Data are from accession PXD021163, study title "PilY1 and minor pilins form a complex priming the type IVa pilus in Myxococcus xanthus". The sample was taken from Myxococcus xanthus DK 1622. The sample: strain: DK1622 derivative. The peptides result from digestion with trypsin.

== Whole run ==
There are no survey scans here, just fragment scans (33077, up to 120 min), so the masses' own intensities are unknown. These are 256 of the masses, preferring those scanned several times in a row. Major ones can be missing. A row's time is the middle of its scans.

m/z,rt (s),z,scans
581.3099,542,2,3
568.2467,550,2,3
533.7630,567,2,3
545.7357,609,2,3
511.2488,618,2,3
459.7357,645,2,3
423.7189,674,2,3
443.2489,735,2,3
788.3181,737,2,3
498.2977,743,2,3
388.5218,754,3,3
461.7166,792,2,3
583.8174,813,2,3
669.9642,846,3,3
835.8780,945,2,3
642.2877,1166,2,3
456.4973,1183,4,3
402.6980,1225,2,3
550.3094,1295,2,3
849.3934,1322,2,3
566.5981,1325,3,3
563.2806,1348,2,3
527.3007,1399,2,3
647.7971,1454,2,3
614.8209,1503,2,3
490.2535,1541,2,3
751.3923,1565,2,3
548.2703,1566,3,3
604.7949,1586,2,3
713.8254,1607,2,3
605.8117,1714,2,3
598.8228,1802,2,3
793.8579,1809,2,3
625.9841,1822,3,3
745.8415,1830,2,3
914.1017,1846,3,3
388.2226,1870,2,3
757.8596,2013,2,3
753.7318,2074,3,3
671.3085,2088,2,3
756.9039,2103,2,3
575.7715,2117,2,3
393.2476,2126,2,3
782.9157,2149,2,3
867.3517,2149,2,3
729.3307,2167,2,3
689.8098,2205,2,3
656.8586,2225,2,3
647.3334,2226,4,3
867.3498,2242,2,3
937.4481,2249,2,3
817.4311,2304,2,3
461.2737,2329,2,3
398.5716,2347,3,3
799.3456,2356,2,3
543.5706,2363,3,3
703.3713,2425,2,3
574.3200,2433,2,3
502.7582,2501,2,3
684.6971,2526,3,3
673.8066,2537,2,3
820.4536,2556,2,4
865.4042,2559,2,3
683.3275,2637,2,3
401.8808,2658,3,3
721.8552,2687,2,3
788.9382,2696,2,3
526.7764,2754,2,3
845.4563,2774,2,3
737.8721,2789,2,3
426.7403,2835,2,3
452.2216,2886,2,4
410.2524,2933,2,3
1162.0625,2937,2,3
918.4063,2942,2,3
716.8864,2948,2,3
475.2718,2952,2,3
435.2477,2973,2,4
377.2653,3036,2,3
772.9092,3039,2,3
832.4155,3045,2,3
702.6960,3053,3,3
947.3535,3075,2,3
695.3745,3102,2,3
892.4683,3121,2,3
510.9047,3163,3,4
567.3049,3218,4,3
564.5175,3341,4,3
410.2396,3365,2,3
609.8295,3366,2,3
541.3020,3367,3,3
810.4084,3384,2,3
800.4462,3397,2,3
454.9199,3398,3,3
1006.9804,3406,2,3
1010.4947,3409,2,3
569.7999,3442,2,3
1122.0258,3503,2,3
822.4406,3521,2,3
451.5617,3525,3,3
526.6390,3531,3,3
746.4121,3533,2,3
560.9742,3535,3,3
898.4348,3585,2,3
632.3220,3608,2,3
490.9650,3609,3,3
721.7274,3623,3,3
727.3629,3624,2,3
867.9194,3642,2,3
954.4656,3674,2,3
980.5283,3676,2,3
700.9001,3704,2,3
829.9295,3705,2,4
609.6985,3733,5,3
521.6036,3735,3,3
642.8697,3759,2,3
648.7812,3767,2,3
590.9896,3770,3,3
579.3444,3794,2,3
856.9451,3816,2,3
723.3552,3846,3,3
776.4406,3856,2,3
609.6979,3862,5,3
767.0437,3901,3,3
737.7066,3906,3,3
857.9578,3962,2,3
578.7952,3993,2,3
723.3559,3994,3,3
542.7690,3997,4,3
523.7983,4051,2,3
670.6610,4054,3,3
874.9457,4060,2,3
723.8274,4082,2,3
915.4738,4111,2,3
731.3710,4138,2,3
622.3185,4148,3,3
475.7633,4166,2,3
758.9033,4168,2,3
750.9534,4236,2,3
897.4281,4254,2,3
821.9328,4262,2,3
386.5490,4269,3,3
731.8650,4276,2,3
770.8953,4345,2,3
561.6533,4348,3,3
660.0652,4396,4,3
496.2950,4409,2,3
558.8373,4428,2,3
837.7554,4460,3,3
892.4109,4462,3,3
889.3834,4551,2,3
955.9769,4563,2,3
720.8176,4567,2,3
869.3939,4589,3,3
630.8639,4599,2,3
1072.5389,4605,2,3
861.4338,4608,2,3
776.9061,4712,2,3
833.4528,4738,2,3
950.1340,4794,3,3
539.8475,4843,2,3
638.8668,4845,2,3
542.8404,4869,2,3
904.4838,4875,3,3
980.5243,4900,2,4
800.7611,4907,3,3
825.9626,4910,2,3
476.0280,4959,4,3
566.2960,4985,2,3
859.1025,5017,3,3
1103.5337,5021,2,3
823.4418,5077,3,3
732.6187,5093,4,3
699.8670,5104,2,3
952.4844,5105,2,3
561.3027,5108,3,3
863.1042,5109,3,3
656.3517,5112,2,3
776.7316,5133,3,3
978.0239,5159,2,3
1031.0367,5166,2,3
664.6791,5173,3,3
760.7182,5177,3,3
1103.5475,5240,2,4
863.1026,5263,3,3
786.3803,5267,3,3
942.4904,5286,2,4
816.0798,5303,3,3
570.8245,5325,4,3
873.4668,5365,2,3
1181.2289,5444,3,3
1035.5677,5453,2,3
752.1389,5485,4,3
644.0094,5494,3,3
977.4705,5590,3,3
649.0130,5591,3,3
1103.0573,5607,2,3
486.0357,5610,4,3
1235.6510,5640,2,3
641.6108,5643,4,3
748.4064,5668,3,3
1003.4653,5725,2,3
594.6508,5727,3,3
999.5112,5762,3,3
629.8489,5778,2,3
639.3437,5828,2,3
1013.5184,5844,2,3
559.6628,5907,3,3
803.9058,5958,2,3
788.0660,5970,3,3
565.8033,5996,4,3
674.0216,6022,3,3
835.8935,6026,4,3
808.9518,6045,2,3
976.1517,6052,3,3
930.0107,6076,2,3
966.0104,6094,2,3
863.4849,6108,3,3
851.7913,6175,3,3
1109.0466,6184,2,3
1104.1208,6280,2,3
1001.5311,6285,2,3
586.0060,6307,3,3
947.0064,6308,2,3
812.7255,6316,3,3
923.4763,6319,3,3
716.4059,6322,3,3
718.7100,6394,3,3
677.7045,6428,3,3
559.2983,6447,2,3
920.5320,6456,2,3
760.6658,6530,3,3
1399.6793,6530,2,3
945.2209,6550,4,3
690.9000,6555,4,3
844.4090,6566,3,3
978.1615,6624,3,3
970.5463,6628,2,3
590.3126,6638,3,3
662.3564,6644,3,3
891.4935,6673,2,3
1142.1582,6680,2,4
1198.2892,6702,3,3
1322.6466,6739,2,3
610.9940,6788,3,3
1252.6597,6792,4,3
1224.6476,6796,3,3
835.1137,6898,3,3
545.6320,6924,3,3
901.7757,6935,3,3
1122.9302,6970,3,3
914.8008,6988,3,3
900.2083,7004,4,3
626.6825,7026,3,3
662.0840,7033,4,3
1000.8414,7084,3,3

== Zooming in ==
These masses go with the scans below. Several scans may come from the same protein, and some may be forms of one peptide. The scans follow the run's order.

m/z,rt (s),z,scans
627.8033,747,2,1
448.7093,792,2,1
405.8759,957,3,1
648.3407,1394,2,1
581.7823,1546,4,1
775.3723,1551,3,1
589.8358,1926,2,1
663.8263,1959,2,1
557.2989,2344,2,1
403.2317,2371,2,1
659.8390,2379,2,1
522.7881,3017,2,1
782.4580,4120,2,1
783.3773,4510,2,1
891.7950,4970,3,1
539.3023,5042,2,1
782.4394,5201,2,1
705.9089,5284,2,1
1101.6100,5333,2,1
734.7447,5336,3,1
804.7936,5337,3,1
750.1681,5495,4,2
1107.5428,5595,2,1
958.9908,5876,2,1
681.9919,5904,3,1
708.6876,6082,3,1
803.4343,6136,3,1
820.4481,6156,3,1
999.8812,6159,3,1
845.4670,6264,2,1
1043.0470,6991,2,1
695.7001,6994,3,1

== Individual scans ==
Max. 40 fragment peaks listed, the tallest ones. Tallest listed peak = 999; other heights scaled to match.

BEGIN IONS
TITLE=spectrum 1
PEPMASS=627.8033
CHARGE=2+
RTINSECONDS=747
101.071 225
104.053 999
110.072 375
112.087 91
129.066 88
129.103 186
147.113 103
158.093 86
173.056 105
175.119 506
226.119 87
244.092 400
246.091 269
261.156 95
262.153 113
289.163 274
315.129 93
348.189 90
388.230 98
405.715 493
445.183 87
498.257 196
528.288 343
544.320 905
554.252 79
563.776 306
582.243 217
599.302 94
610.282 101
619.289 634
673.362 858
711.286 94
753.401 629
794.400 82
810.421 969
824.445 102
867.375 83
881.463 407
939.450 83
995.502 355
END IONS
Peak annotations: 175.119 [y(1) +R]; 289.163 [y(2) +N]; 388.230 [y(3) +V]; 544.320 [y(5) +GV]; 673.362 [y(6) +E]; 810.421 [y(7) +H]; 405.715 [y(7)++]; 881.463 [y(8) +A]; 995.502 [y(9) +N]; 498.257 [y(9)++]; 563.776 [y(10)++ +M]; 599.302 [y(11)++ +A]; 129.066 [b(2) +GA]; 445.183 [b(5) +MNA]; 582.243 [b(6) +H]; 711.286 [b(7) +E]; 867.375 [b(9) +GV]; 158.093 [y(1)-NH3]; 101.071 [a(2)]; 554.252 [a(6)]; 619.289 [precursor-NH3++]; 246.091 [internal MN]; 104.053 [imm M]; 110.072 [imm H]; 112.087 [imm R-NH3]
Proposed sequence: GAMNAHEGVVNR
Assignment confidence: near certain, 99%
Apparently also in the isolation window: DGAADAPQPAAGGR, 2+, precursor 627.30. Ions: 173.056 [b(2)]; 244.092 [b(3)]; 315.129 [b(4)]; 528.288 [y(6)]; 753.401 [y(8)]

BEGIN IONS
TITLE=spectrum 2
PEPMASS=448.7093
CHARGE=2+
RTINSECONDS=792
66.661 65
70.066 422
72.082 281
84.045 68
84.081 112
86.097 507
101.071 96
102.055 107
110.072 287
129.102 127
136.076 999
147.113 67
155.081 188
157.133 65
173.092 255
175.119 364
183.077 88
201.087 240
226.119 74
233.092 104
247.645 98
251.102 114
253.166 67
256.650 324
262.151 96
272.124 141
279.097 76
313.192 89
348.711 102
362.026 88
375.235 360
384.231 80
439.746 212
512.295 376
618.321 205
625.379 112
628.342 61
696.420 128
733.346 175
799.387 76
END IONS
Peak annotations: 175.119 [y(1) +R]; 262.151 [y(2) +S]; 375.235 [y(3) +L]; 618.321 [y(5) +NE]; 733.346 [y(6) +D]; 279.097 [b(2) +YD]; 251.102 [a(2)]; 84.045 [imm E-H2O]; 86.097 [imm L/I]; 102.055 [imm E]; 136.076 [imm Y]
Proposed sequence: YDNELSR
Assignment confidence: near certain, 99%

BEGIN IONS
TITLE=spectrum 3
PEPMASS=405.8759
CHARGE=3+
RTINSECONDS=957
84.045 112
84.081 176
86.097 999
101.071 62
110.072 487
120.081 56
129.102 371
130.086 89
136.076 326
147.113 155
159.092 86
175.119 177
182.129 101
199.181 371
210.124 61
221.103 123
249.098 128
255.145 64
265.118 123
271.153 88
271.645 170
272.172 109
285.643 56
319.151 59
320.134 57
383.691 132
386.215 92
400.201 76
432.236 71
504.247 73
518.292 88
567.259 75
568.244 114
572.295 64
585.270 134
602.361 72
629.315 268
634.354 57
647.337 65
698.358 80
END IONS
Peak annotations: 175.119 [y(1) +R]; 272.172 [y(2) +P]; 386.215 [y(3) +N]; 572.295 [y(4) +W]; 629.315 [y(5) +G]; 383.691 [y(6)++ +H]; 255.145 [y(2)-NH3]; 249.098 [b(2)-NH3]; 319.151 [b(3)-H2O]; 320.134 [b(3)-NH3]; 432.236 [b(4)-H2O]; 285.643 [b(5)-NH3++]; 101.071 [a(1)]; 400.201 [precursor-NH3+++]; 84.045 [imm Q-NH3]; 86.097 [imm L/I]; 110.072 [imm H]; 159.092 [imm W]
Proposed sequence: QHALHGWNPR
Assignment confidence: near certain, 99%

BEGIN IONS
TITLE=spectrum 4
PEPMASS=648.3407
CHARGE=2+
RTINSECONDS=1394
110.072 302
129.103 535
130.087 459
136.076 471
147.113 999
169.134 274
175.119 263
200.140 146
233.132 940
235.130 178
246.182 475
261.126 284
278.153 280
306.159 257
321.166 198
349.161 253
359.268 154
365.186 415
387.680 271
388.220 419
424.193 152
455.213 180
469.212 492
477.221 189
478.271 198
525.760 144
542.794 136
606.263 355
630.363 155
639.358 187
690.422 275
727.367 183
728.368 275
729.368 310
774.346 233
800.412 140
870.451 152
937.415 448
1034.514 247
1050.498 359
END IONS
Peak annotations: 147.113 [y(1) +K]; 246.182 [y(2) +V]; 359.268 [y(3) +L]; 690.422 [y(6) +PAY]; 542.794 [y(9)++ +HQE]; 349.161 [b(4)]; 477.221 [b(5) +Q]; 606.263 [b(6) +E]; 774.346 [b(8) +PA]; 387.680 [b(8)++]; 937.415 [b(9) +Y]; 469.212 [b(9)++]; 1050.498 [b(10) +L]; 525.760 [b(10)++]; 129.103 [y(1)-H2O]; 130.087 [y(1)-NH3]; 321.166 [a(4)]; 110.072 [imm H]; 136.076 [imm Y]
Proposed sequence: PGGHQEPAYLVK
Assignment confidence: near certain, 99%

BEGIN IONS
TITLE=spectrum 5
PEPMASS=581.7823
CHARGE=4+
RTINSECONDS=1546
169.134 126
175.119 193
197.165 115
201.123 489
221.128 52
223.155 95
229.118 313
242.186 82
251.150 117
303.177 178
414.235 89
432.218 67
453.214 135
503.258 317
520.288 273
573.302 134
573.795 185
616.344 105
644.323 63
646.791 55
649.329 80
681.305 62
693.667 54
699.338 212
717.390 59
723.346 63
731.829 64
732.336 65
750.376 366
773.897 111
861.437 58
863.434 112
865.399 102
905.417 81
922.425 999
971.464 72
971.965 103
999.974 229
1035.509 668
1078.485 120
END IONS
Peak annotations: 175.119 [y(1) +R]; 303.177 [y(2) +Q]; 432.218 [y(3) +E]; 503.258 [y(4) +A]; 616.344 [y(5) +L]; 717.390 [y(6) +T]; 861.437 [y(8) +GS]; 1078.485 [y(10) +GC[Carbamidomethyl]]; 863.434 [y(16)++]; 971.464 [y(18)++ +SE]; 999.974 [y(19)++ +G]; 699.338 [y(20)+++ +P]; 229.118 [b(2) +VE]; 732.336 [b(14)++]; 201.123 [a(2)]; 971.965 [y(18)++ 13C]
Proposed sequence: VEPGSEGSRPHIGC[Carbamidomethyl]GSTLAEQR
Assignment confidence: near certain, 99%
Apparently also in the isolation window: KLGDTEPTFR, 2+, precursor 582.31. Ions: 242.186 [b(2)]; 414.235 [b(4)]; 520.288 [y(4)]; 644.323 [b(6)]; 649.329 [y(5)]; 750.376 [y(6)]; 922.425 [y(8)]; 1035.509 [y(9)]

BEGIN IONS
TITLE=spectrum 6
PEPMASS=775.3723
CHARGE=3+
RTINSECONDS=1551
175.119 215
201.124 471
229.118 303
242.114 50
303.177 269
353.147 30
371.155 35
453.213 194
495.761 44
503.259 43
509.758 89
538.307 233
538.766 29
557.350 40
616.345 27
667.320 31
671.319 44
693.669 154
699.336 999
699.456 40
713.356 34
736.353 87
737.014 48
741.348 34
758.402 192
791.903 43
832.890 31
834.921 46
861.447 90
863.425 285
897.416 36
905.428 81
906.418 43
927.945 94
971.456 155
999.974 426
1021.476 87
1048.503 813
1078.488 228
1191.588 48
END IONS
Same neutral mass as scan 5, in a different charge state and at about the same time. Shared peaks include scan 5's y(4), y(5), y(8), y(10), y(16)++, y(18)++, y(19)++ and y(20)+++.
Peak annotations: 175.119 [y(1) +R]; 303.177 [y(2) +Q]; 503.259 [y(4) +AE]; 616.345 [y(5) +L]; 861.447 [y(8) +GST]; 1021.476 [y(9) +C[Carbamidomethyl]]; 1078.488 [y(10) +G]; 1191.588 [y(11) +I]; 713.356 [y(13)++ +PH]; 834.921 [y(15)++ +SR]; 863.425 [y(16)++ +G]; 927.945 [y(17)++ +E]; 971.456 [y(18)++ +S]; 999.974 [y(19)++ +G]; 1048.503 [y(20)++ +P]; 699.336 [y(20)+++]; 229.118 [b(2) +VE]; 201.124 [a(2)]; 242.114 [internal PGS]; 371.155 [internal EPGS]
Proposed sequence: VEPGSEGSRPHIGC[Carbamidomethyl]GSTLAEQR
Assignment confidence: near certain, 99%

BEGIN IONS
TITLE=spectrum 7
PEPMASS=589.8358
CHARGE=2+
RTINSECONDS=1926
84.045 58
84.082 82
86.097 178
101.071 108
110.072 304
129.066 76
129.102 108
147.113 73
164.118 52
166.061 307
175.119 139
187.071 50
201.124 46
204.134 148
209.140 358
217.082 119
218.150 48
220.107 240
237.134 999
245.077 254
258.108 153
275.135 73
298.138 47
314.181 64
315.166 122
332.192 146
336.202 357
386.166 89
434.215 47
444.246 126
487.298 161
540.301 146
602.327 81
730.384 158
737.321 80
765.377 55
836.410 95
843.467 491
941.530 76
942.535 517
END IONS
Peak annotations: 175.119 [y(1) +R]; 487.298 [y(5)]; 602.327 [y(6) +D]; 730.384 [y(7) +Q]; 843.467 [y(8) +L]; 942.535 [y(9) +V]; 540.301 [y(10)++ +H]; 237.134 [b(2) +VH]; 336.202 [b(3) +V]; 209.140 [a(2)]; 187.071 [internal DA]; 258.108 [internal DAA]; 386.166 [internal QDAA]; 84.045 [imm Q-NH3]; 86.097 [imm L/I]; 101.071 [imm Q]; 110.072 [imm H]
Proposed sequence: VHVLQDAALGR
Assignment confidence: near certain, 99%

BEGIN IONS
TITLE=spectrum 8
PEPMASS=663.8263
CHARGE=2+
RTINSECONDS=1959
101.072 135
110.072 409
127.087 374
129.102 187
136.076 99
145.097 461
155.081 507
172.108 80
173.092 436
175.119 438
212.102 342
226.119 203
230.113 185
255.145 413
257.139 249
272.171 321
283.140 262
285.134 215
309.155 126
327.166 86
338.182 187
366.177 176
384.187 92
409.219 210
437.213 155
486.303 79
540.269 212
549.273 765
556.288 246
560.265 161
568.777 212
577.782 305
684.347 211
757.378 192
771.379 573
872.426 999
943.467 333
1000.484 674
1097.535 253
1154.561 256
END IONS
Peak annotations: 175.119 [y(1) +R]; 338.182 [y(2) +Y]; 409.219 [y(3) +A]; 556.288 [y(4) +F]; 684.347 [y(5) +Q]; 771.379 [y(6) +S]; 872.426 [y(7) +T]; 943.467 [y(8) +A]; 1000.484 [y(9) +G]; 1097.535 [y(10) +P]; 549.273 [y(10)++]; 1154.561 [y(11) +G]; 577.782 [y(11)++]; 173.092 [b(2) +TA]; 230.113 [b(3) +G]; 327.166 [b(4) +P]; 384.187 [b(5) +G]; 540.269 [y(10)-H2O++]; 568.777 [y(11)-H2O++]; 155.081 [b(2)-H2O]; 212.102 [b(3)-H2O]; 309.155 [b(4)-H2O]; 366.177 [b(5)-H2O]; 437.213 [b(6)-H2O]; 145.097 [a(2)]; 226.119 [internal AGP]; 283.140 [internal AGPG]; 101.072 [imm Q]; 136.076 [imm Y]
Proposed sequence: TAGPGATSQFAYR
Assignment confidence: near certain, 99%

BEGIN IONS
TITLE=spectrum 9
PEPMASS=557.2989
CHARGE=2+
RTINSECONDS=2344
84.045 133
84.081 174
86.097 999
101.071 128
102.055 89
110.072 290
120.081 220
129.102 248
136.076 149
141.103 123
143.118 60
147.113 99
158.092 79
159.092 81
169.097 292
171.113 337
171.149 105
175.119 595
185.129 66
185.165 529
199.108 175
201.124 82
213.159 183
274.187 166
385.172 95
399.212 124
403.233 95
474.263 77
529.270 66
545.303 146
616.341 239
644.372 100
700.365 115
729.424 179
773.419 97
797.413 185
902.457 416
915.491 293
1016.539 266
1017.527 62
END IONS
Peak annotations: 175.119 [y(1) +R]; 403.233 [y(3) +ID]; 474.263 [y(4) +A]; 545.303 [y(5) +A]; 616.341 [y(6) +A]; 729.424 [y(7) +L]; 915.491 [y(9) +GE]; 1016.539 [y(10) +T]; 199.108 [b(2) +PT]; 385.172 [b(4) +GE]; 158.092 [y(1)-NH3]; 171.113 [a(2)]; 185.129 [internal LA]; 84.045 [imm E-H2O]; 86.097 [imm L/I]; 102.055 [imm E]
Proposed sequence: PTGELAAAIDR
Assignment confidence: very likely, 90%

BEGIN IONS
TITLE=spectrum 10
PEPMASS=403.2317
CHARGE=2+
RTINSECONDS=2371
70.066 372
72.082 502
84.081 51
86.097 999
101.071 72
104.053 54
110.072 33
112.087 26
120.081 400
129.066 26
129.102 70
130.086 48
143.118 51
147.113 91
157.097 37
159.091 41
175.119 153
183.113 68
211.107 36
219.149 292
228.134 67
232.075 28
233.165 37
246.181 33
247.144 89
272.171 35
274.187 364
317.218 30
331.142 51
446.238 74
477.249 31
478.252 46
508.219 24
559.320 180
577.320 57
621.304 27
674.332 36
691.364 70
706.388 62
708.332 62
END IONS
Peak annotations: 175.119 [y(1) +R]; 274.187 [y(2) +V]; 446.238 [y(4) +GD]; 559.320 [y(5) +L]; 706.388 [y(6) +F]; 247.144 [b(2) +VF]; 219.149 [a(2)]; 72.082 [imm V]; 86.097 [imm L/I]; 112.087 [imm R-NH3]; 120.081 [imm F]
Proposed sequence: VFLGDVR
Assignment confidence: very likely, 95%

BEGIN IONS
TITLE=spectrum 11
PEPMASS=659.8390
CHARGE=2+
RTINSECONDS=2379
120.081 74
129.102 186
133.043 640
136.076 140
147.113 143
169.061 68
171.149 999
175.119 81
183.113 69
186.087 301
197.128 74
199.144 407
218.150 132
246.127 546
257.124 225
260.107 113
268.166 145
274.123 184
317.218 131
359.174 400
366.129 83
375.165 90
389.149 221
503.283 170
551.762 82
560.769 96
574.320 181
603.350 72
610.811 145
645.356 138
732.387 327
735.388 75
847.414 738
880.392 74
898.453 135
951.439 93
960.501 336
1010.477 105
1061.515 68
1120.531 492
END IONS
Peak annotations: 147.113 [y(1) +K]; 218.150 [y(2) +A]; 317.218 [y(3) +V]; 503.283 [y(5) +GE]; 574.320 [y(6) +A]; 645.356 [y(7) +A]; 732.387 [y(8) +S]; 847.414 [y(9) +D]; 960.501 [y(10) +L]; 1120.531 [y(11) +C[Carbamidomethyl]]; 560.769 [y(11)++]; 199.144 [b(2) +VV]; 359.174 [b(3) +C[Carbamidomethyl]]; 129.102 [y(1)-H2O]; 551.762 [y(11)-H2O++]; 171.149 [a(2)]; 246.127 [internal C[Carbamidomethyl]L-CO]; 260.107 [internal VC[Carbamidomethyl]]; 274.123 [internal C[Carbamidomethyl]L]; 389.149 [internal C[Carbamidomethyl]LD]; 133.043 [imm C(cam)]
Proposed sequence: VVC[Carbamidomethyl]LDSAAGEVAK
Assignment confidence: near certain, 99%

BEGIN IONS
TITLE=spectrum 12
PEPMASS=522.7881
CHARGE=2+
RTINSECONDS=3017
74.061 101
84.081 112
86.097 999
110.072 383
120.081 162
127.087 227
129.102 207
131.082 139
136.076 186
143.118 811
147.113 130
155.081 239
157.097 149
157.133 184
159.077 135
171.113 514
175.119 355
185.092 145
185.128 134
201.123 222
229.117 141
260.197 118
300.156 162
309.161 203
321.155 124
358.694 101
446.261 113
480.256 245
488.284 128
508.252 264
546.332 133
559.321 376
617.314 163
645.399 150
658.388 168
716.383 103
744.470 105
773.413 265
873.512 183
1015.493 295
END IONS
Peak annotations: 175.119 [y(1) +R]; 488.284 [y(4) +ALE]; 559.321 [y(5) +A]; 658.388 [y(6) +V]; 773.413 [y(7) +D]; 159.077 [b(2) +GT]; 131.082 [a(2)]; 74.061 [imm T]; 86.097 [imm L/I]
Proposed sequence: GTLDVAALER
Assignment confidence: near certain, 99%

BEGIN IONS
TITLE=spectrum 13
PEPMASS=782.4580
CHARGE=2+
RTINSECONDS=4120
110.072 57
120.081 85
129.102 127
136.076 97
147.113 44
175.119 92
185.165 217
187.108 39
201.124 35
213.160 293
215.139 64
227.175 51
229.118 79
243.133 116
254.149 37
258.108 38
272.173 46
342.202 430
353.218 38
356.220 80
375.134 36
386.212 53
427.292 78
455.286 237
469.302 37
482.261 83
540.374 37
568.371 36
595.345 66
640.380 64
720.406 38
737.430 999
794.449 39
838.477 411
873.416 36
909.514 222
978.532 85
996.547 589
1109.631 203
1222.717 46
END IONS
Peak annotations: 175.119 [y(1) +R]; 640.380 [y(6)]; 737.430 [y(7) +P]; 838.477 [y(8) +T]; 909.514 [y(9) +A]; 996.547 [y(10) +S]; 1109.631 [y(11) +L]; 1222.717 [y(12) +L]; 213.160 [b(2) +LV]; 342.202 [b(3) +E]; 455.286 [b(4) +L]; 568.371 [b(5) +L]; 720.406 [y(7)-NH3]; 978.532 [y(10)-H2O]; 185.165 [a(2)]; 427.292 [a(4)]; 540.374 [a(5)]; 201.124 [internal LS]; 215.139 [internal EL-CO]; 227.175 [internal LL]; 229.118 [internal VE]; 243.133 [internal EL]; 356.220 [internal ELL]
Proposed sequence: LVELLSATPPPTVAR
Assignment confidence: near certain, 99%

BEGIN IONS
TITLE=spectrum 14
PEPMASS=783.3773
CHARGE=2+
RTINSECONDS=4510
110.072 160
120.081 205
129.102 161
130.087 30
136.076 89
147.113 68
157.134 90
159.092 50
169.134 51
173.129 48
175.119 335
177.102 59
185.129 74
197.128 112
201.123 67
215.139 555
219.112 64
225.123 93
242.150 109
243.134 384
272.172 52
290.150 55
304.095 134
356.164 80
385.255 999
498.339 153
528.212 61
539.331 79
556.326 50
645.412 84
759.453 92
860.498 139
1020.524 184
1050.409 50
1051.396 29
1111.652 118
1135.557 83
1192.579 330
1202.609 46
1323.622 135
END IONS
Peak annotations: 175.119 [y(1) +R]; 385.255 [y(3) +PL]; 498.339 [y(4) +I]; 645.412 [y(5) +F]; 759.453 [y(6) +N]; 860.498 [y(7) +T]; 1020.524 [y(8) +C[Carbamidomethyl]]; 1135.557 [y(9) +D]; 1192.579 [y(10) +G]; 1323.622 [y(11) +M]; 243.134 [b(2) +EL]; 225.123 [b(2)-H2O]; 356.164 [b(3)-H2O]; 528.212 [b(5)-H2O]; 1050.409 [b(9)-H2O]; 215.139 [a(2)]; 304.095 [internal MGD]; 120.081 [imm F]
Proposed sequence: ELMGDC[Carbamidomethyl]TNFIPLR
Assignment confidence: near certain, 99%

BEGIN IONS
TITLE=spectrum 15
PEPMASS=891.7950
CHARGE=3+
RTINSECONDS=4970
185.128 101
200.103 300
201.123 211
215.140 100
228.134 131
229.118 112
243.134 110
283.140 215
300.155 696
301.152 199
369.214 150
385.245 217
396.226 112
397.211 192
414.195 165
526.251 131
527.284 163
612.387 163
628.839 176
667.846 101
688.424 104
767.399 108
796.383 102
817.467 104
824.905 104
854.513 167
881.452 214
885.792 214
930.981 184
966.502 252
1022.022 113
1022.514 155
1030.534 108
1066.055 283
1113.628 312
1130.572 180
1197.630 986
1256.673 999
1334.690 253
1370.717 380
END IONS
Peak annotations: 612.387 [y(6)]; 854.513 [y(8) +LE]; 1197.630 [y(11) +PMD]; 1334.690 [y(12) +H]; 667.846 [y(12)++]; 767.399 [y(14)++ +AQ]; 824.905 [y(15)++ +D]; 881.452 [y(16)++ +L]; 930.981 [y(17)++ +V]; 966.502 [y(18)++ +A]; 1030.534 [y(19)++ +Q]; 1066.055 [y(20)++ +A]; 1130.572 [y(21)++ +E]; 200.103 [b(2) +QA]; 301.152 [b(3) +T]; 1022.022 [y(19)-NH3++]; 283.140 [b(3)-H2O]; 396.226 [b(4)-H2O]; 397.211 [b(4)-NH3]; 526.251 [b(5)-NH3]; 796.383 [b(8)-NH3]; 885.792 [precursor-H2O+++]; 201.123 [internal LD-CO]; 215.140 [internal TL]; 229.118 [internal LD]; 243.134 [internal LE]
Proposed sequence: QATLEAQAVLDAQHPMDLEAGPLVR
Assignment confidence: near certain, 99%
Apparently also in the isolation window: IADINPNDIESIEVLK, 2+, precursor 891.98. Ions: 185.128 [b(2)]; 300.155 [b(3)]; 527.284 [b(5)]; 688.424 [y(6)]; 817.467 [y(7)]; 1256.673 [y(11)]; 1370.717 [y(12)]

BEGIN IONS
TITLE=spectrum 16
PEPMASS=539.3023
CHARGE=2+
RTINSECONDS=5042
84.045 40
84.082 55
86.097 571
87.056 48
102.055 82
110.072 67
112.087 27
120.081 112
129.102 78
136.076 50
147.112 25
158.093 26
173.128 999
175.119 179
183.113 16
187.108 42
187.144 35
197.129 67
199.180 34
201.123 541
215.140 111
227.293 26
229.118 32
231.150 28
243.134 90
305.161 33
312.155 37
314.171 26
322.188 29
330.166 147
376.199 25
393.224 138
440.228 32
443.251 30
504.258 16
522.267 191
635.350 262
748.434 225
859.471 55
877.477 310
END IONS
Peak annotations: 175.119 [y(1) +R]; 322.188 [y(2) +F]; 393.224 [y(3) +A]; 522.267 [y(4) +E]; 635.350 [y(5) +L]; 748.434 [y(6) +L]; 877.477 [y(7) +E]; 201.123 [b(2) +SL]; 330.166 [b(3) +E]; 443.251 [b(4) +L]; 158.093 [y(1)-NH3]; 305.161 [y(2)-NH3]; 376.199 [y(3)-NH3]; 504.258 [y(4)-H2O]; 859.471 [y(7)-H2O]; 183.113 [b(2)-H2O]; 312.155 [b(3)-H2O]; 173.128 [a(2)]; 215.140 [internal LE-CO]; 243.134 [internal LE]; 314.171 [internal LEA]; 84.045 [imm E-H2O]; 86.097 [imm L/I]; 102.055 [imm E]; 112.087 [imm R-NH3]; 120.081 [imm F]
Proposed sequence: SLELLEAFR
Assignment confidence: near certain, 99%

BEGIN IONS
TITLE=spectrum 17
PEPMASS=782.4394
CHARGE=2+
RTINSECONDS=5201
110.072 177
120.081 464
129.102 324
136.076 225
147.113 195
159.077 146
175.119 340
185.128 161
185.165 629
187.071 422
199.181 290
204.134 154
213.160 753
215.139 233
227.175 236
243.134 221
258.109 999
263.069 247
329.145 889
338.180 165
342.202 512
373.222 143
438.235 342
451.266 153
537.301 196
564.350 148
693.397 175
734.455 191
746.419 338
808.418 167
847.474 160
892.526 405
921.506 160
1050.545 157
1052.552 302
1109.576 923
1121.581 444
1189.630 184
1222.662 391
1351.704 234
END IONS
Peak annotations: 175.119 [y(1) +R]; 338.180 [y(2) +Y]; 451.266 [y(3) +L]; 564.350 [y(4) +L]; 734.455 [y(6) +GL]; 892.526 [y(8) +GT]; 1052.552 [y(9) +C[Carbamidomethyl]]; 1109.576 [y(10) +G]; 1222.662 [y(11) +L]; 1351.704 [y(12) +E]; 213.160 [b(2) +VL]; 342.202 [b(3) +E]; 185.165 [a(2)]; 159.077 [internal GT]; 199.181 [internal LL-CO]; 215.139 [internal LE-CO]; 227.175 [internal LL]; 243.134 [internal LE]; 136.076 [imm Y]
Proposed sequence: VLELGC[Carbamidomethyl]GTGLLLYR
Assignment confidence: very likely, 90%

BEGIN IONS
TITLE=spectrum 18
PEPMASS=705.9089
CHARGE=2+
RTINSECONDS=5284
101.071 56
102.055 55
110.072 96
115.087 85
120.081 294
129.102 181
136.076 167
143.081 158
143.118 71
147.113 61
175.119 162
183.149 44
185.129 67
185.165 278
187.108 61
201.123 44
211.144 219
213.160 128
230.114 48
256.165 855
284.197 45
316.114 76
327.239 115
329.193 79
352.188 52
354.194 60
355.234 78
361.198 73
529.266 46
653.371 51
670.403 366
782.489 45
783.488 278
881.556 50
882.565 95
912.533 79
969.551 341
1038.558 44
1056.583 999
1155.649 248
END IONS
Peak annotations: 175.119 [y(1) +R]; 361.198 [y(2) +W]; 670.403 [y(5) +PIV]; 783.488 [y(6) +L]; 912.533 [y(7) +E]; 969.551 [y(8) +G]; 1056.583 [y(9) +S]; 1155.649 [y(10) +V]; 143.081 [b(2) +AA]; 256.165 [b(3) +L]; 355.234 [b(4) +V]; 653.371 [y(5)-NH3]; 115.087 [a(2)]; 327.239 [a(4)]; 183.149 [internal LP-CO]; 185.129 [internal AL]; 185.165 [internal LV-CO]; 187.108 [internal VS]; 211.144 [internal LP]; 213.160 [internal LV]; 284.197 [internal ALV]; 102.055 [imm E]
Proposed sequence: AALVSGELPIVWR
Assignment confidence: near certain, 99%

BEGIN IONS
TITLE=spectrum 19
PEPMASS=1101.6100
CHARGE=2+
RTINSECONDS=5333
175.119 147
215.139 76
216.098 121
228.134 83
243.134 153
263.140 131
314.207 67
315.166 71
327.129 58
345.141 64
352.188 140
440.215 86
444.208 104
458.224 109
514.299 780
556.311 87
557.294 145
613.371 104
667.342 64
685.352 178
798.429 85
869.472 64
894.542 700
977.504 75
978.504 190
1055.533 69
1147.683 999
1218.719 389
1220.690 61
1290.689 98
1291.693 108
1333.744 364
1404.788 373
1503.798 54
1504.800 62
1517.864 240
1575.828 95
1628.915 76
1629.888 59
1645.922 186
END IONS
Peak annotations: 175.119 [y(1) +R]; 514.299 [y(4) +PLE]; 613.371 [y(5) +V]; 894.542 [y(8) +PAL]; 1147.683 [y(11) +PGV]; 1218.719 [y(12) +A]; 1333.744 [y(13) +D]; 1404.788 [y(14) +A]; 1517.864 [y(15) +L]; 1645.922 [y(16) +Q]; 243.134 [b(2) +IE]; 458.224 [b(4) +SQ]; 557.294 [b(5) +V]; 685.352 [b(6) +Q]; 798.429 [b(7) +L]; 869.472 [b(8) +A]; 1055.533 [b(10) +DA]; 1628.915 [y(16)-NH3]; 440.215 [b(4)-H2O]; 667.342 [b(6)-H2O]; 215.139 [a(2)]; 216.098 [internal SQ]; 228.134 [internal QV]; 315.166 [internal SQV]; 327.129 [internal ESQ-H2O]; 345.141 [internal ESQ]; 444.208 [internal ESQV]
Proposed sequence: IESQVQLADAPGVPALVPLER
Assignment confidence: near certain, 99%

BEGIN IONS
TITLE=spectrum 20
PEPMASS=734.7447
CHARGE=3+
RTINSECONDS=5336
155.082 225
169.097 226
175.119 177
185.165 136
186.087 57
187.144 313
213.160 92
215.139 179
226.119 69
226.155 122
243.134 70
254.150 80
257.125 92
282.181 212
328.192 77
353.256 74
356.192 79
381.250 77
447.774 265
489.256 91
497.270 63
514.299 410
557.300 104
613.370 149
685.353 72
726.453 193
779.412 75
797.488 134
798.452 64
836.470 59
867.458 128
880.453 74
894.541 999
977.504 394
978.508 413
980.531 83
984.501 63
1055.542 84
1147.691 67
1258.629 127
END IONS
Same neutral mass as scan 19, at another charge and at about the same time. Shared peaks include that scan's b(2), b(6), b(10), y(1), y(4), y(5), y(8) and y(11).
Peak annotations: 175.119 [y(1) +R]; 514.299 [y(4) +PLE]; 613.370 [y(5) +V]; 726.453 [y(6) +L]; 797.488 [y(7) +A]; 894.541 [y(8) +P]; 447.774 [y(8)++]; 1147.691 [y(11) +PGV]; 243.134 [b(2) +IE]; 685.353 [b(6)]; 984.501 [b(9) +LAD]; 1055.542 [b(10) +A]; 497.270 [y(4)-NH3]; 215.139 [a(2)]; 155.082 [internal PG]; 169.097 [internal AP]; 185.165 [internal LV-CO]; 213.160 [internal LV]; 226.119 [internal APG]; 254.150 [internal PGV]; 282.181 [internal PAL]; 356.192 [internal QVQ]; 381.250 [internal VPAL]
Proposed sequence: IESQVQLADAPGVPALVPLER
Assignment confidence: near certain, 99%

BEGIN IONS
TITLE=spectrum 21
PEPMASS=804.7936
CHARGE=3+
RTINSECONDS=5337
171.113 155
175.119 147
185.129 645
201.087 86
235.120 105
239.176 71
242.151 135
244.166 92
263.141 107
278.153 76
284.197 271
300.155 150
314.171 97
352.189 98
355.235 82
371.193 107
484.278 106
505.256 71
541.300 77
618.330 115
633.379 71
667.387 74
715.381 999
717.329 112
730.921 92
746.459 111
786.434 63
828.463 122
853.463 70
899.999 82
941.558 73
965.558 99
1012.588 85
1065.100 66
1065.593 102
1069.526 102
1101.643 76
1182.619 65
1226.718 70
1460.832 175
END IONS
Peak annotations: 278.153 [y(2) +MK]; 618.330 [y(6)]; 715.381 [y(7) +P]; 828.463 [y(8) +L]; 941.558 [y(9) +L]; 1012.588 [y(10) +A]; 1226.718 [y(12) +TL]; 1460.832 [y(14) +PH]; 730.921 [y(14)++]; 1065.100 [y(20)++]; 185.129 [b(2) +AI]; 284.197 [b(3) +V]; 355.235 [b(4) +A]; 484.278 [b(5) +E]; 786.434 [y(15)-NH3++]; 899.999 [y(17)-NH3++]; 171.113 [internal VA]; 201.087 [internal AE]; 235.120 [internal PH]; 242.151 [internal LQ]; 300.155 [internal VAE]; 314.171 [internal AEL]; 371.193 [internal ELQ]; 1065.593 [y(20)++ 13C]
Proposed sequence: AIVAELQVQPHTLALLPPGSVMK
Assignment confidence: near certain, 99%

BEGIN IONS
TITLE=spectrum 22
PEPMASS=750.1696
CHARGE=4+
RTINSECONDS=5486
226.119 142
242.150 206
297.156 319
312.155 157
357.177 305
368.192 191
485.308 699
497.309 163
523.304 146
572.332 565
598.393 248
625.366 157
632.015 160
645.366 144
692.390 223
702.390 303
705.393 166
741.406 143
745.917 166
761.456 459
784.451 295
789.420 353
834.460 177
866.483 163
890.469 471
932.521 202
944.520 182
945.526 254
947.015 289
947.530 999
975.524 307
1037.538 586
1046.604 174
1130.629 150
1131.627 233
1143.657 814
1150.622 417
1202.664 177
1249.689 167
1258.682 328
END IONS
Peak annotations: 645.366 [y(6)]; 702.390 [y(7) +G]; 789.420 [y(8) +S]; 890.469 [y(9) +T]; 1037.538 [y(10) +F]; 1150.622 [y(11) +I]; 1249.689 [y(12) +V]; 834.460 [y(16)++]; 947.015 [y(18)++ +PQ]; 975.524 [y(19)++ +G]; 226.119 [b(2) +QP]; 705.393 [b(7)-NH3]; 932.521 [b(9)-NH3]; 692.390 [b(14)-H2O++]; 784.451 [b(16)-H2O++]; 866.483 [b(17)-NH3++]; 745.917 [precursor-NH3++++]; 297.156 [internal PQA]
Proposed sequence: QPVTKPAVQVGPQALAYVIFTSGSTGRPK
Assignment confidence: very likely, 90%

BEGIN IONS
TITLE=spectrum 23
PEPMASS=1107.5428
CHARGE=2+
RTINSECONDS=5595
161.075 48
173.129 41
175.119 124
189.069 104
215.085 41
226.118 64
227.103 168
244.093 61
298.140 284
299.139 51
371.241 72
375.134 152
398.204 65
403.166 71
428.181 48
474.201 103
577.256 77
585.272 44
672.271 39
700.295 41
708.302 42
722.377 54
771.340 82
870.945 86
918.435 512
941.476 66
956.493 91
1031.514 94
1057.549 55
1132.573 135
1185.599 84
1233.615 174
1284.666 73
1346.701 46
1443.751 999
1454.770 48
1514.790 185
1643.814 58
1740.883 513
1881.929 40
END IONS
Peak annotations: 175.119 [y(1) +R]; 577.256 [y(5)]; 708.302 [y(6) +M]; 918.435 [y(8) +PL]; 1031.514 [y(9) +L]; 1132.573 [y(10) +T]; 1233.615 [y(11) +T]; 1346.701 [y(12) +L]; 1443.751 [y(13) +P]; 722.377 [y(13)++]; 1514.790 [y(14) +A]; 1643.814 [y(15) +E]; 1740.883 [y(16) +P]; 870.945 [y(16)++]; 189.069 [b(2) +GM]; 403.166 [b(4) +VD]; 474.201 [b(5) +A]; 700.295 [b(7) +PE]; 771.340 [b(8) +A]; 161.075 [a(2)]; 227.103 [internal PE]; 298.140 [internal APE]
Proposed sequence: GMVDAPEAPLTTLPLMSEADR
Assignment confidence: near certain, 99%
Apparently also in the isolation window: FWPQSDGLVQTPQLWDAAR, 2+, precursor 1108.05. Ions: 956.493 [y(8)]; 1057.549 [y(9)]; 1185.599 [y(10)]; 1284.666 [y(11)]; 1454.770 [y(13)]

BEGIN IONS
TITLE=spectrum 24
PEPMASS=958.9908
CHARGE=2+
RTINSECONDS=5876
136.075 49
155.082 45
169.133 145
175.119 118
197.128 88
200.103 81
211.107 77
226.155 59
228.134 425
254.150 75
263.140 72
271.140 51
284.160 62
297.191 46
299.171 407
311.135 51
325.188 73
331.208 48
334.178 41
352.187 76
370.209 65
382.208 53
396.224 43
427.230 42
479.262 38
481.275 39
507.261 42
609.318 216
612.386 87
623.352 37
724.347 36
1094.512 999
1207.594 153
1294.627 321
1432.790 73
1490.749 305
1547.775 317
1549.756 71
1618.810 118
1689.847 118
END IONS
Peak annotations: 175.119 [y(1) +R]; 331.208 [y(3) +GV]; 609.318 [y(5) +FM]; 724.347 [y(6) +D]; 1094.512 [y(9) +PC[Carbamidomethyl]L]; 1207.594 [y(10) +L]; 1294.627 [y(11) +S]; 1490.749 [y(13) +PV]; 1547.775 [y(14) +G]; 1618.810 [y(15) +A]; 1689.847 [y(16) +A]; 228.134 [b(2) +VQ]; 299.171 [b(3) +A]; 370.209 [b(4) +A]; 427.230 [b(5) +G]; 623.352 [b(7) +PV]; 211.107 [b(2)-NH3]; 507.261 [b(6)-NH3]; 155.082 [internal GP]; 169.133 [internal PV-CO]; 197.128 [internal PV]; 200.103 [internal QA]; 254.150 [internal GPV]; 271.140 [internal QAA]; 284.160 [internal PVS]; 325.188 [internal AGPV]
Proposed sequence: VQAAGPVSLPC[Carbamidomethyl]LDFMGVR
Assignment confidence: near certain, 99%

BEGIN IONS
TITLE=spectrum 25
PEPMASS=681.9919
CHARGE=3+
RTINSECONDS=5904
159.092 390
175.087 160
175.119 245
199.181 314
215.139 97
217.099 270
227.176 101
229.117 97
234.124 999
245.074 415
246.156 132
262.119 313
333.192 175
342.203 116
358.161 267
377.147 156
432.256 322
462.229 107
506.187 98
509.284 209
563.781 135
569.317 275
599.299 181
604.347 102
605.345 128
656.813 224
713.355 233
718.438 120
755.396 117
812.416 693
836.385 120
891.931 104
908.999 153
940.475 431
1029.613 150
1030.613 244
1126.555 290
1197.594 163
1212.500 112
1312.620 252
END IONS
Peak annotations: 175.119 [y(1) +R]; 246.156 [y(2) +A]; 432.256 [y(4) +SV]; 569.317 [y(5) +H]; 755.396 [y(6) +W]; 812.416 [y(7) +G]; 940.475 [y(8) +Q]; 1126.555 [y(9) +W]; 563.781 [y(9)++]; 1197.594 [y(10) +A]; 599.299 [y(10)++]; 1312.620 [y(11) +D]; 656.813 [y(11)++]; 713.355 [y(12)++ +L]; 891.931 [y(15)++ +DEL]; 262.119 [b(2) +NF]; 377.147 [b(3) +D]; 506.187 [b(4) +E]; 462.229 [y(8)-NH3++]; 234.124 [a(2)]; 199.181 [internal LL-CO]; 227.176 [internal LL]; 229.117 [internal LD]; 245.074 [internal DE]; 342.203 [internal LLD]; 358.161 [internal DEL]; 159.092 [imm W]
Proposed sequence: NFDELLDAWQGWHSVAR
Assignment confidence: very likely, 90%

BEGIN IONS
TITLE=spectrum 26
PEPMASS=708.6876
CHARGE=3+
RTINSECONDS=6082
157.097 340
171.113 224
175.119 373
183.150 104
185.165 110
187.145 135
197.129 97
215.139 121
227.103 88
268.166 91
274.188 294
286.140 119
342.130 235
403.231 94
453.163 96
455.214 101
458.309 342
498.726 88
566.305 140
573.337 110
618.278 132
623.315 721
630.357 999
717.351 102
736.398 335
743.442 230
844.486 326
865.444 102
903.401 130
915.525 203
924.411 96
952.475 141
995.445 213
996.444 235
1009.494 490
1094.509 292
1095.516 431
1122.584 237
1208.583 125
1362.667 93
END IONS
Peak annotations: 175.119 [y(1) +R]; 274.188 [y(2) +V]; 403.231 [y(3) +E]; 623.315 [y(5) +GY]; 736.398 [y(6) +L]; 865.444 [y(7) +E]; 952.475 [y(8) +S]; 1009.494 [y(9) +G]; 1122.584 [y(10) +L]; 157.097 [b(2) +GV]; 286.140 [b(3) +E]; 342.130 [internal PED]; 455.214 [internal VEPE]; 618.278 [internal PEDLY]; 717.351 [internal PEDLYV]
Proposed sequence: GVEPEDLYVLGSELGYEVR
Assignment confidence: near certain, 99%
Apparently also in the isolation window: AVDDGIHTADVLATLGDALVR, 3+, precursor 708.04. Ions: 171.113 [b(2)]; 458.309 [y(4)]; 573.337 [y(5)]; 630.357 [y(6)]; 743.442 [y(7)]; 844.486 [y(8)]; 915.525 [y(9)]; 995.445 [b(10)]; 1094.509 [b(11)]

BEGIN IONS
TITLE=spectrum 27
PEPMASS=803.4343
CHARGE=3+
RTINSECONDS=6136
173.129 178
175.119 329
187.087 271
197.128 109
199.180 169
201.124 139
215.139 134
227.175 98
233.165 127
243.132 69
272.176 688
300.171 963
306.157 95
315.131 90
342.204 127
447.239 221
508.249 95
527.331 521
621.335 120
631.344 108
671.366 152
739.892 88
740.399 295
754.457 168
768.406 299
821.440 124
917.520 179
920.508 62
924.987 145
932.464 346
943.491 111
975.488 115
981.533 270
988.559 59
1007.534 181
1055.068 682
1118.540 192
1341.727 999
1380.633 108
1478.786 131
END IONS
Peak annotations: 175.119 [y(1) +R]; 527.331 [y(5)]; 754.457 [y(7) +NL]; 917.520 [y(8) +Y]; 988.559 [y(9) +A]; 1341.727 [y(13)]; 671.366 [y(13)++]; 1478.786 [y(14) +H]; 739.892 [y(14)++]; 924.987 [y(17)++ +EQL]; 981.533 [y(18)++ +L]; 1055.068 [y(19)++ +F]; 300.171 [b(2) +LW]; 447.239 [b(3) +F]; 272.176 [a(2)]; 215.139 [internal LE-CO]; 243.132 [internal LE]; 508.249 [internal EQLH]
Proposed sequence: LWFLEQLHPGQAAYNLPAALR
Assignment confidence: near certain, 99%

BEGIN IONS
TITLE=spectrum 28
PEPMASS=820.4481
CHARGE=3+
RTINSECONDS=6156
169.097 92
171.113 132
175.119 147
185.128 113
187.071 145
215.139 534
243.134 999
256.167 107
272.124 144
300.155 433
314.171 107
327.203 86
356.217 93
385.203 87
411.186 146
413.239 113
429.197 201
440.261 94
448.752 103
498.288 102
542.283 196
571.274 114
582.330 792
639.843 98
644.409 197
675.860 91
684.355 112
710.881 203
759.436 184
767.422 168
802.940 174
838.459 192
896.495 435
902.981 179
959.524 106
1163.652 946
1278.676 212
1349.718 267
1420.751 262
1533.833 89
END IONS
Peak annotations: 175.119 [y(1) +R]; 644.409 [y(6)]; 759.436 [y(7) +D]; 896.495 [y(8) +H]; 448.752 [y(8)++]; 498.288 [y(9)++ +V]; 1163.652 [y(11) +PA]; 582.330 [y(11)++]; 1278.676 [y(12) +D]; 639.843 [y(12)++]; 1349.718 [y(13) +A]; 1420.751 [y(14) +A]; 710.881 [y(14)++]; 1533.833 [y(15) +L]; 767.422 [y(15)++]; 802.940 [y(16)++ +A]; 838.459 [y(17)++ +A]; 902.981 [y(18)++ +E]; 959.524 [y(19)++ +I]; 243.134 [b(2) +IE]; 356.217 [b(3) +L]; 413.239 [b(4) +G]; 542.283 [b(5) +E]; 215.139 [a(2)]; 169.097 [internal PA]; 171.113 [internal LG]; 185.128 [internal AL]; 187.071 [internal GE]; 256.167 [internal AAL]; 272.124 [internal EAA]; 300.155 [internal ELG]; 314.171 [internal IEA]; 327.203 [internal AALA]; 429.197 [internal ELGE]
Proposed sequence: IELGEIEAALAADPAVHDSVVLAR
Assignment confidence: very likely, 90%

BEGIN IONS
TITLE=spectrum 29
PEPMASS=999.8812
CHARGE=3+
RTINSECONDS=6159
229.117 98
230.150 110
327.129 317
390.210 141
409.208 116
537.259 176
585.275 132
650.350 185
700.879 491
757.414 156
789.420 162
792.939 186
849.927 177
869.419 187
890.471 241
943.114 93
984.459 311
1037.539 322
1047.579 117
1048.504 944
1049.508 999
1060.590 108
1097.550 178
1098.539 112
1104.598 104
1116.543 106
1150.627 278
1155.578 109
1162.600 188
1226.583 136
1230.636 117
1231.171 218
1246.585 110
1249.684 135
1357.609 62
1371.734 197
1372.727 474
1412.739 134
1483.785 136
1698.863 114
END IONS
The same neutral mass as scan 22, in a different charge state, but 11 min later. Recurring here: that scan's y(8), y(9), y(10), y(11) and y(12).
Peak annotations: 789.420 [y(8)]; 890.471 [y(9) +T]; 1037.539 [y(10) +F]; 1150.627 [y(11) +I]; 1249.684 [y(12) +V]; 1412.739 [y(13) +Y]; 1483.785 [y(14) +A]; 409.208 [b(4)-NH3]
Proposed sequence: QPVTKPAVQVGPQALAYVIFTSGSTGRPK
Assignment confidence: very likely, 90%

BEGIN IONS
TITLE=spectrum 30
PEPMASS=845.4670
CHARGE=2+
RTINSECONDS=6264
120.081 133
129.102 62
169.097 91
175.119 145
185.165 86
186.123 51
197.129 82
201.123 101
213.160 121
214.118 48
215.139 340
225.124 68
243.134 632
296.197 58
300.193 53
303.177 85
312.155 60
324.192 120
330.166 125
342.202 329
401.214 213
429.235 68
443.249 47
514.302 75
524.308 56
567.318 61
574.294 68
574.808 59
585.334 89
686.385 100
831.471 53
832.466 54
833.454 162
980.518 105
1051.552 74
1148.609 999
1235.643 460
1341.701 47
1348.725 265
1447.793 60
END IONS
Peak annotations: 175.119 [y(1) +R]; 401.214 [y(3) +PE]; 514.302 [y(4) +L]; 585.334 [y(5) +A]; 686.385 [y(6) +T]; 833.454 [y(7) +F]; 980.518 [y(8) +F]; 1051.552 [y(9) +A]; 1148.609 [y(10) +P]; 574.808 [y(10)++]; 1235.643 [y(11) +S]; 1348.725 [y(12) +L]; 1447.793 [y(13) +V]; 243.134 [b(2) +EL]; 342.202 [b(3) +V]; 225.124 [b(2)-H2O]; 324.192 [b(3)-H2O]; 524.308 [b(5)-H2O]; 215.139 [a(2)]; 169.097 [internal PA]; 185.165 [internal LV-CO]; 201.123 [internal LS]; 213.160 [internal LV]; 300.193 [internal VLS]; 120.081 [imm F]
Proposed sequence: ELVLSPAFFTALPER
Assignment confidence: near certain, 99%

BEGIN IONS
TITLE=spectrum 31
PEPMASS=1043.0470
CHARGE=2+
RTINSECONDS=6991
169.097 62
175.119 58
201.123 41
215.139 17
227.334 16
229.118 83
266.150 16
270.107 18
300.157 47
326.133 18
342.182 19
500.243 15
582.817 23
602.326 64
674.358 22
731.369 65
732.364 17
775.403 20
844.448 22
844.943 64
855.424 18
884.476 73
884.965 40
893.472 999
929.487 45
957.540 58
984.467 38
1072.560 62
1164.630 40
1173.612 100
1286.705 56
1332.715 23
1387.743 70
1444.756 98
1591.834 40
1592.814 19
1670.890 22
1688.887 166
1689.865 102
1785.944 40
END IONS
Peak annotations: 175.119 [y(1) +R]; 602.326 [y(5)]; 731.369 [y(6) +E]; 844.448 [y(7) +I]; 957.540 [y(8) +L]; 1072.560 [y(9) +D]; 1173.612 [y(10) +T]; 1286.705 [y(11) +L]; 1387.743 [y(12) +T]; 1444.756 [y(13) +G]; 1591.834 [y(14) +F]; 1688.887 [y(15) +P]; 844.943 [y(15)++]; 1785.944 [y(16) +P]; 893.472 [y(16)++]; 229.118 [b(2) +VE]; 300.157 [b(3) +A]; 1670.890 [y(15)-H2O]; 884.476 [y(16)-H2O++]; 884.965 [y(16)-NH3++]; 201.123 [a(2)]; 169.097 [internal AP]; 215.139 [internal TL]; 266.150 [internal APP]; 342.182 [internal PPF]
Proposed sequence: VEAPPFGTLTDLIEAQVER
Assignment confidence: near certain, 99%

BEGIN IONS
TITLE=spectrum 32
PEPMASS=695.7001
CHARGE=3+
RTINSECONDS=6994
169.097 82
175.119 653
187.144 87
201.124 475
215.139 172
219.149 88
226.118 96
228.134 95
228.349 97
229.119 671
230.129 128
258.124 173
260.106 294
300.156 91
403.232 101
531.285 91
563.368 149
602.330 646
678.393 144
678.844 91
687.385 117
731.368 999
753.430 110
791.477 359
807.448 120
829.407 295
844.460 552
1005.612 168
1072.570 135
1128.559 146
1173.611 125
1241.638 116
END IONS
The same neutral mass as scan 31, in a different charge state and at about the same time. Shared peaks include that scan's b(2), b(3), y(1), y(5), y(6), y(7), y(9) and y(10).
Peak annotations: 175.119 [y(1) +R]; 403.232 [y(3) +VE]; 531.285 [y(4) +Q]; 602.330 [y(5) +A]; 731.368 [y(6) +E]; 844.460 [y(7) +I]; 1072.570 [y(9) +DL]; 1173.611 [y(10) +T]; 229.119 [b(2) +VE]; 300.156 [b(3) +A]; 1128.559 [b(11)]; 1241.638 [b(12) +L]; 201.124 [a(2)]; 169.097 [internal AP]; 187.144 [internal TL-CO]; 215.139 [internal TL]; 228.134 [internal QV]
Proposed sequence: VEAPPFGTLTDLIEAQVER
Assignment confidence: near certain, 99%

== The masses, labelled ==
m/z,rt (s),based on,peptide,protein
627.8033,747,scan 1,GAMNAHEGVVNR,Non-ribosomal peptide synthetase/polyketide synthase (Q1D5W2)
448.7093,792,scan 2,YDNELSR,Non-ribosomal peptide synthetase/polyketide synthase (Q1D5W2)
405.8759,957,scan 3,QHALHGWNPR,Non-ribosomal peptide synthetase/polyketide synthase (Q1D5W2)
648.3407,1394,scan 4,PGGHQEPAYLVK,Non-ribosomal peptide synthetase/polyketide synthase (Q1D5W2)
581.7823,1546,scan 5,VEPGSEGSRPHIGC[Carbamidomethyl]GSTLAEQR,Non-ribosomal peptide synthetase/polyketide synthase (Q1D5W2)
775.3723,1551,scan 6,VEPGSEGSRPHIGC[Carbamidomethyl]GSTLAEQR,Non-ribosomal peptide synthetase/polyketide synthase (Q1D5W2)
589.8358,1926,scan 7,VHVLQDAALGR,Non-ribosomal peptide synthetase/polyketide synthase (Q1D5W2)
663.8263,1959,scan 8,TAGPGATSQFAYR,Non-ribosomal peptide synthetase/polyketide synthase (Q1D5W2)
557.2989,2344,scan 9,PTGELAAAIDR,-
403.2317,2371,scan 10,VFLGDVR,Non-ribosomal peptide synthetase/polyketide synthase (Q1D5W2)
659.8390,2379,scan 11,VVC[Carbamidomethyl]LDSAAGEVAK,Non-ribosomal peptide synthetase/polyketide synthase (Q1D5W2)
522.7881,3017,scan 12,GTLDVAALER,Non-ribosomal peptide synthetase/polyketide synthase (Q1D5W2)
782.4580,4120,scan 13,LVELLSATPPPTVAR,Non-ribosomal peptide synthetase/polyketide synthase (Q1D5W2)
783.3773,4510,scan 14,ELMGDC[Carbamidomethyl]TNFIPLR,Non-ribosomal peptide synthetase/polyketide synthase (Q1D5W2)
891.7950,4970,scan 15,QATLEAQAVLDAQHPMDLEAGPLVR,Non-ribosomal peptide synthetase/polyketide synthase (Q1D5W2)
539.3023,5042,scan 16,SLELLEAFR,Non-ribosomal peptide synthetase/polyketide synthase (Q1D5W2)
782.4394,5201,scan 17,VLELGC[Carbamidomethyl]GTGLLLYR,Non-ribosomal peptide synthetase/polyketide synthase (Q1D5W2)
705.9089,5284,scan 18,AALVSGELPIVWR,Non-ribosomal peptide synthetase/polyketide synthase (Q1D5W2)
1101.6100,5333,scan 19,IESQVQLADAPGVPALVPLER,Non-ribosomal peptide synthetase/polyketide synthase (Q1D5W2)
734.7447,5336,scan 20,IESQVQLADAPGVPALVPLER,Non-ribosomal peptide synthetase/polyketide synthase (Q1D5W2)
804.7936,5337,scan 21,AIVAELQVQPHTLALLPPGSVMK,Non-ribosomal peptide synthetase/polyketide synthase (Q1D5W2)
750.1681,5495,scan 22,QPVTKPAVQVGPQALAYVIFTSGSTGRPK,Non-ribosomal peptide synthetase/polyketide synthase (Q1D5W2)
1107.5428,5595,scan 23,GMVDAPEAPLTTLPLMSEADR,Non-ribosomal peptide synthetase/polyketide synthase (Q1D5W2)
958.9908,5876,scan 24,VQAAGPVSLPC[Carbamidomethyl]LDFMGVR,Non-ribosomal peptide synthetase/polyketide synthase (Q1D5W2)
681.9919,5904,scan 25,NFDELLDAWQGWHSVAR,Peptidyl-dipeptidase A (Q1D6F2)
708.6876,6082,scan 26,GVEPEDLYVLGSELGYEVR,Non-ribosomal peptide synthetase/polyketide synthase (Q1D5W2)
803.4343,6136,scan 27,LWFLEQLHPGQAAYNLPAALR,Non-ribosomal peptide synthetase/polyketide synthase (Q1D5W2)
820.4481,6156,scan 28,IELGEIEAALAADPAVHDSVVLAR,Non-ribosomal peptide synthetase/polyketide synthase (Q1D5W2)
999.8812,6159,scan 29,QPVTKPAVQVGPQALAYVIFTSGSTGRPK,Non-ribosomal peptide synthetase/polyketide synthase (Q1D5W2)
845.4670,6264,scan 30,ELVLSPAFFTALPER,Non-ribosomal peptide synthetase/polyketide synthase (Q1D5W2)
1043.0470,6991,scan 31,VEAPPFGTLTDLIEAQVER,Non-ribosomal peptide synthetase/polyketide synthase (Q1D5W2)
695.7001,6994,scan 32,VEAPPFGTLTDLIEAQVER,Non-ribosomal peptide synthetase/polyketide synthase (Q1D5W2)

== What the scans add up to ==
- Scans 1, 2, 3, 4, 5, 6, 7, 8, 10, 11, 12, 13, 14, 15, 16, 17, 18, 19, 20, 21, 22, 23, 24, 26, 27, 28, 29, 30, 31 and 32: 26 peptides of Non-ribosomal peptide synthetase/polyketide synthase (MXAN_3779, Q1D5W2). These scans cover residues 346-356, 362-383, 533-555, 568-580, 730-739, 766-783, 788-812, 981-993, 1119-1168, 1274-1327, 1373-1384, 1567-1590, 1678-1691, 1779-1794, 1802-1814, 1824-1838, 1854-1860, 1922-1936, 1949-1967, 2147-2167 and 2184-2204 of its 14274 residues.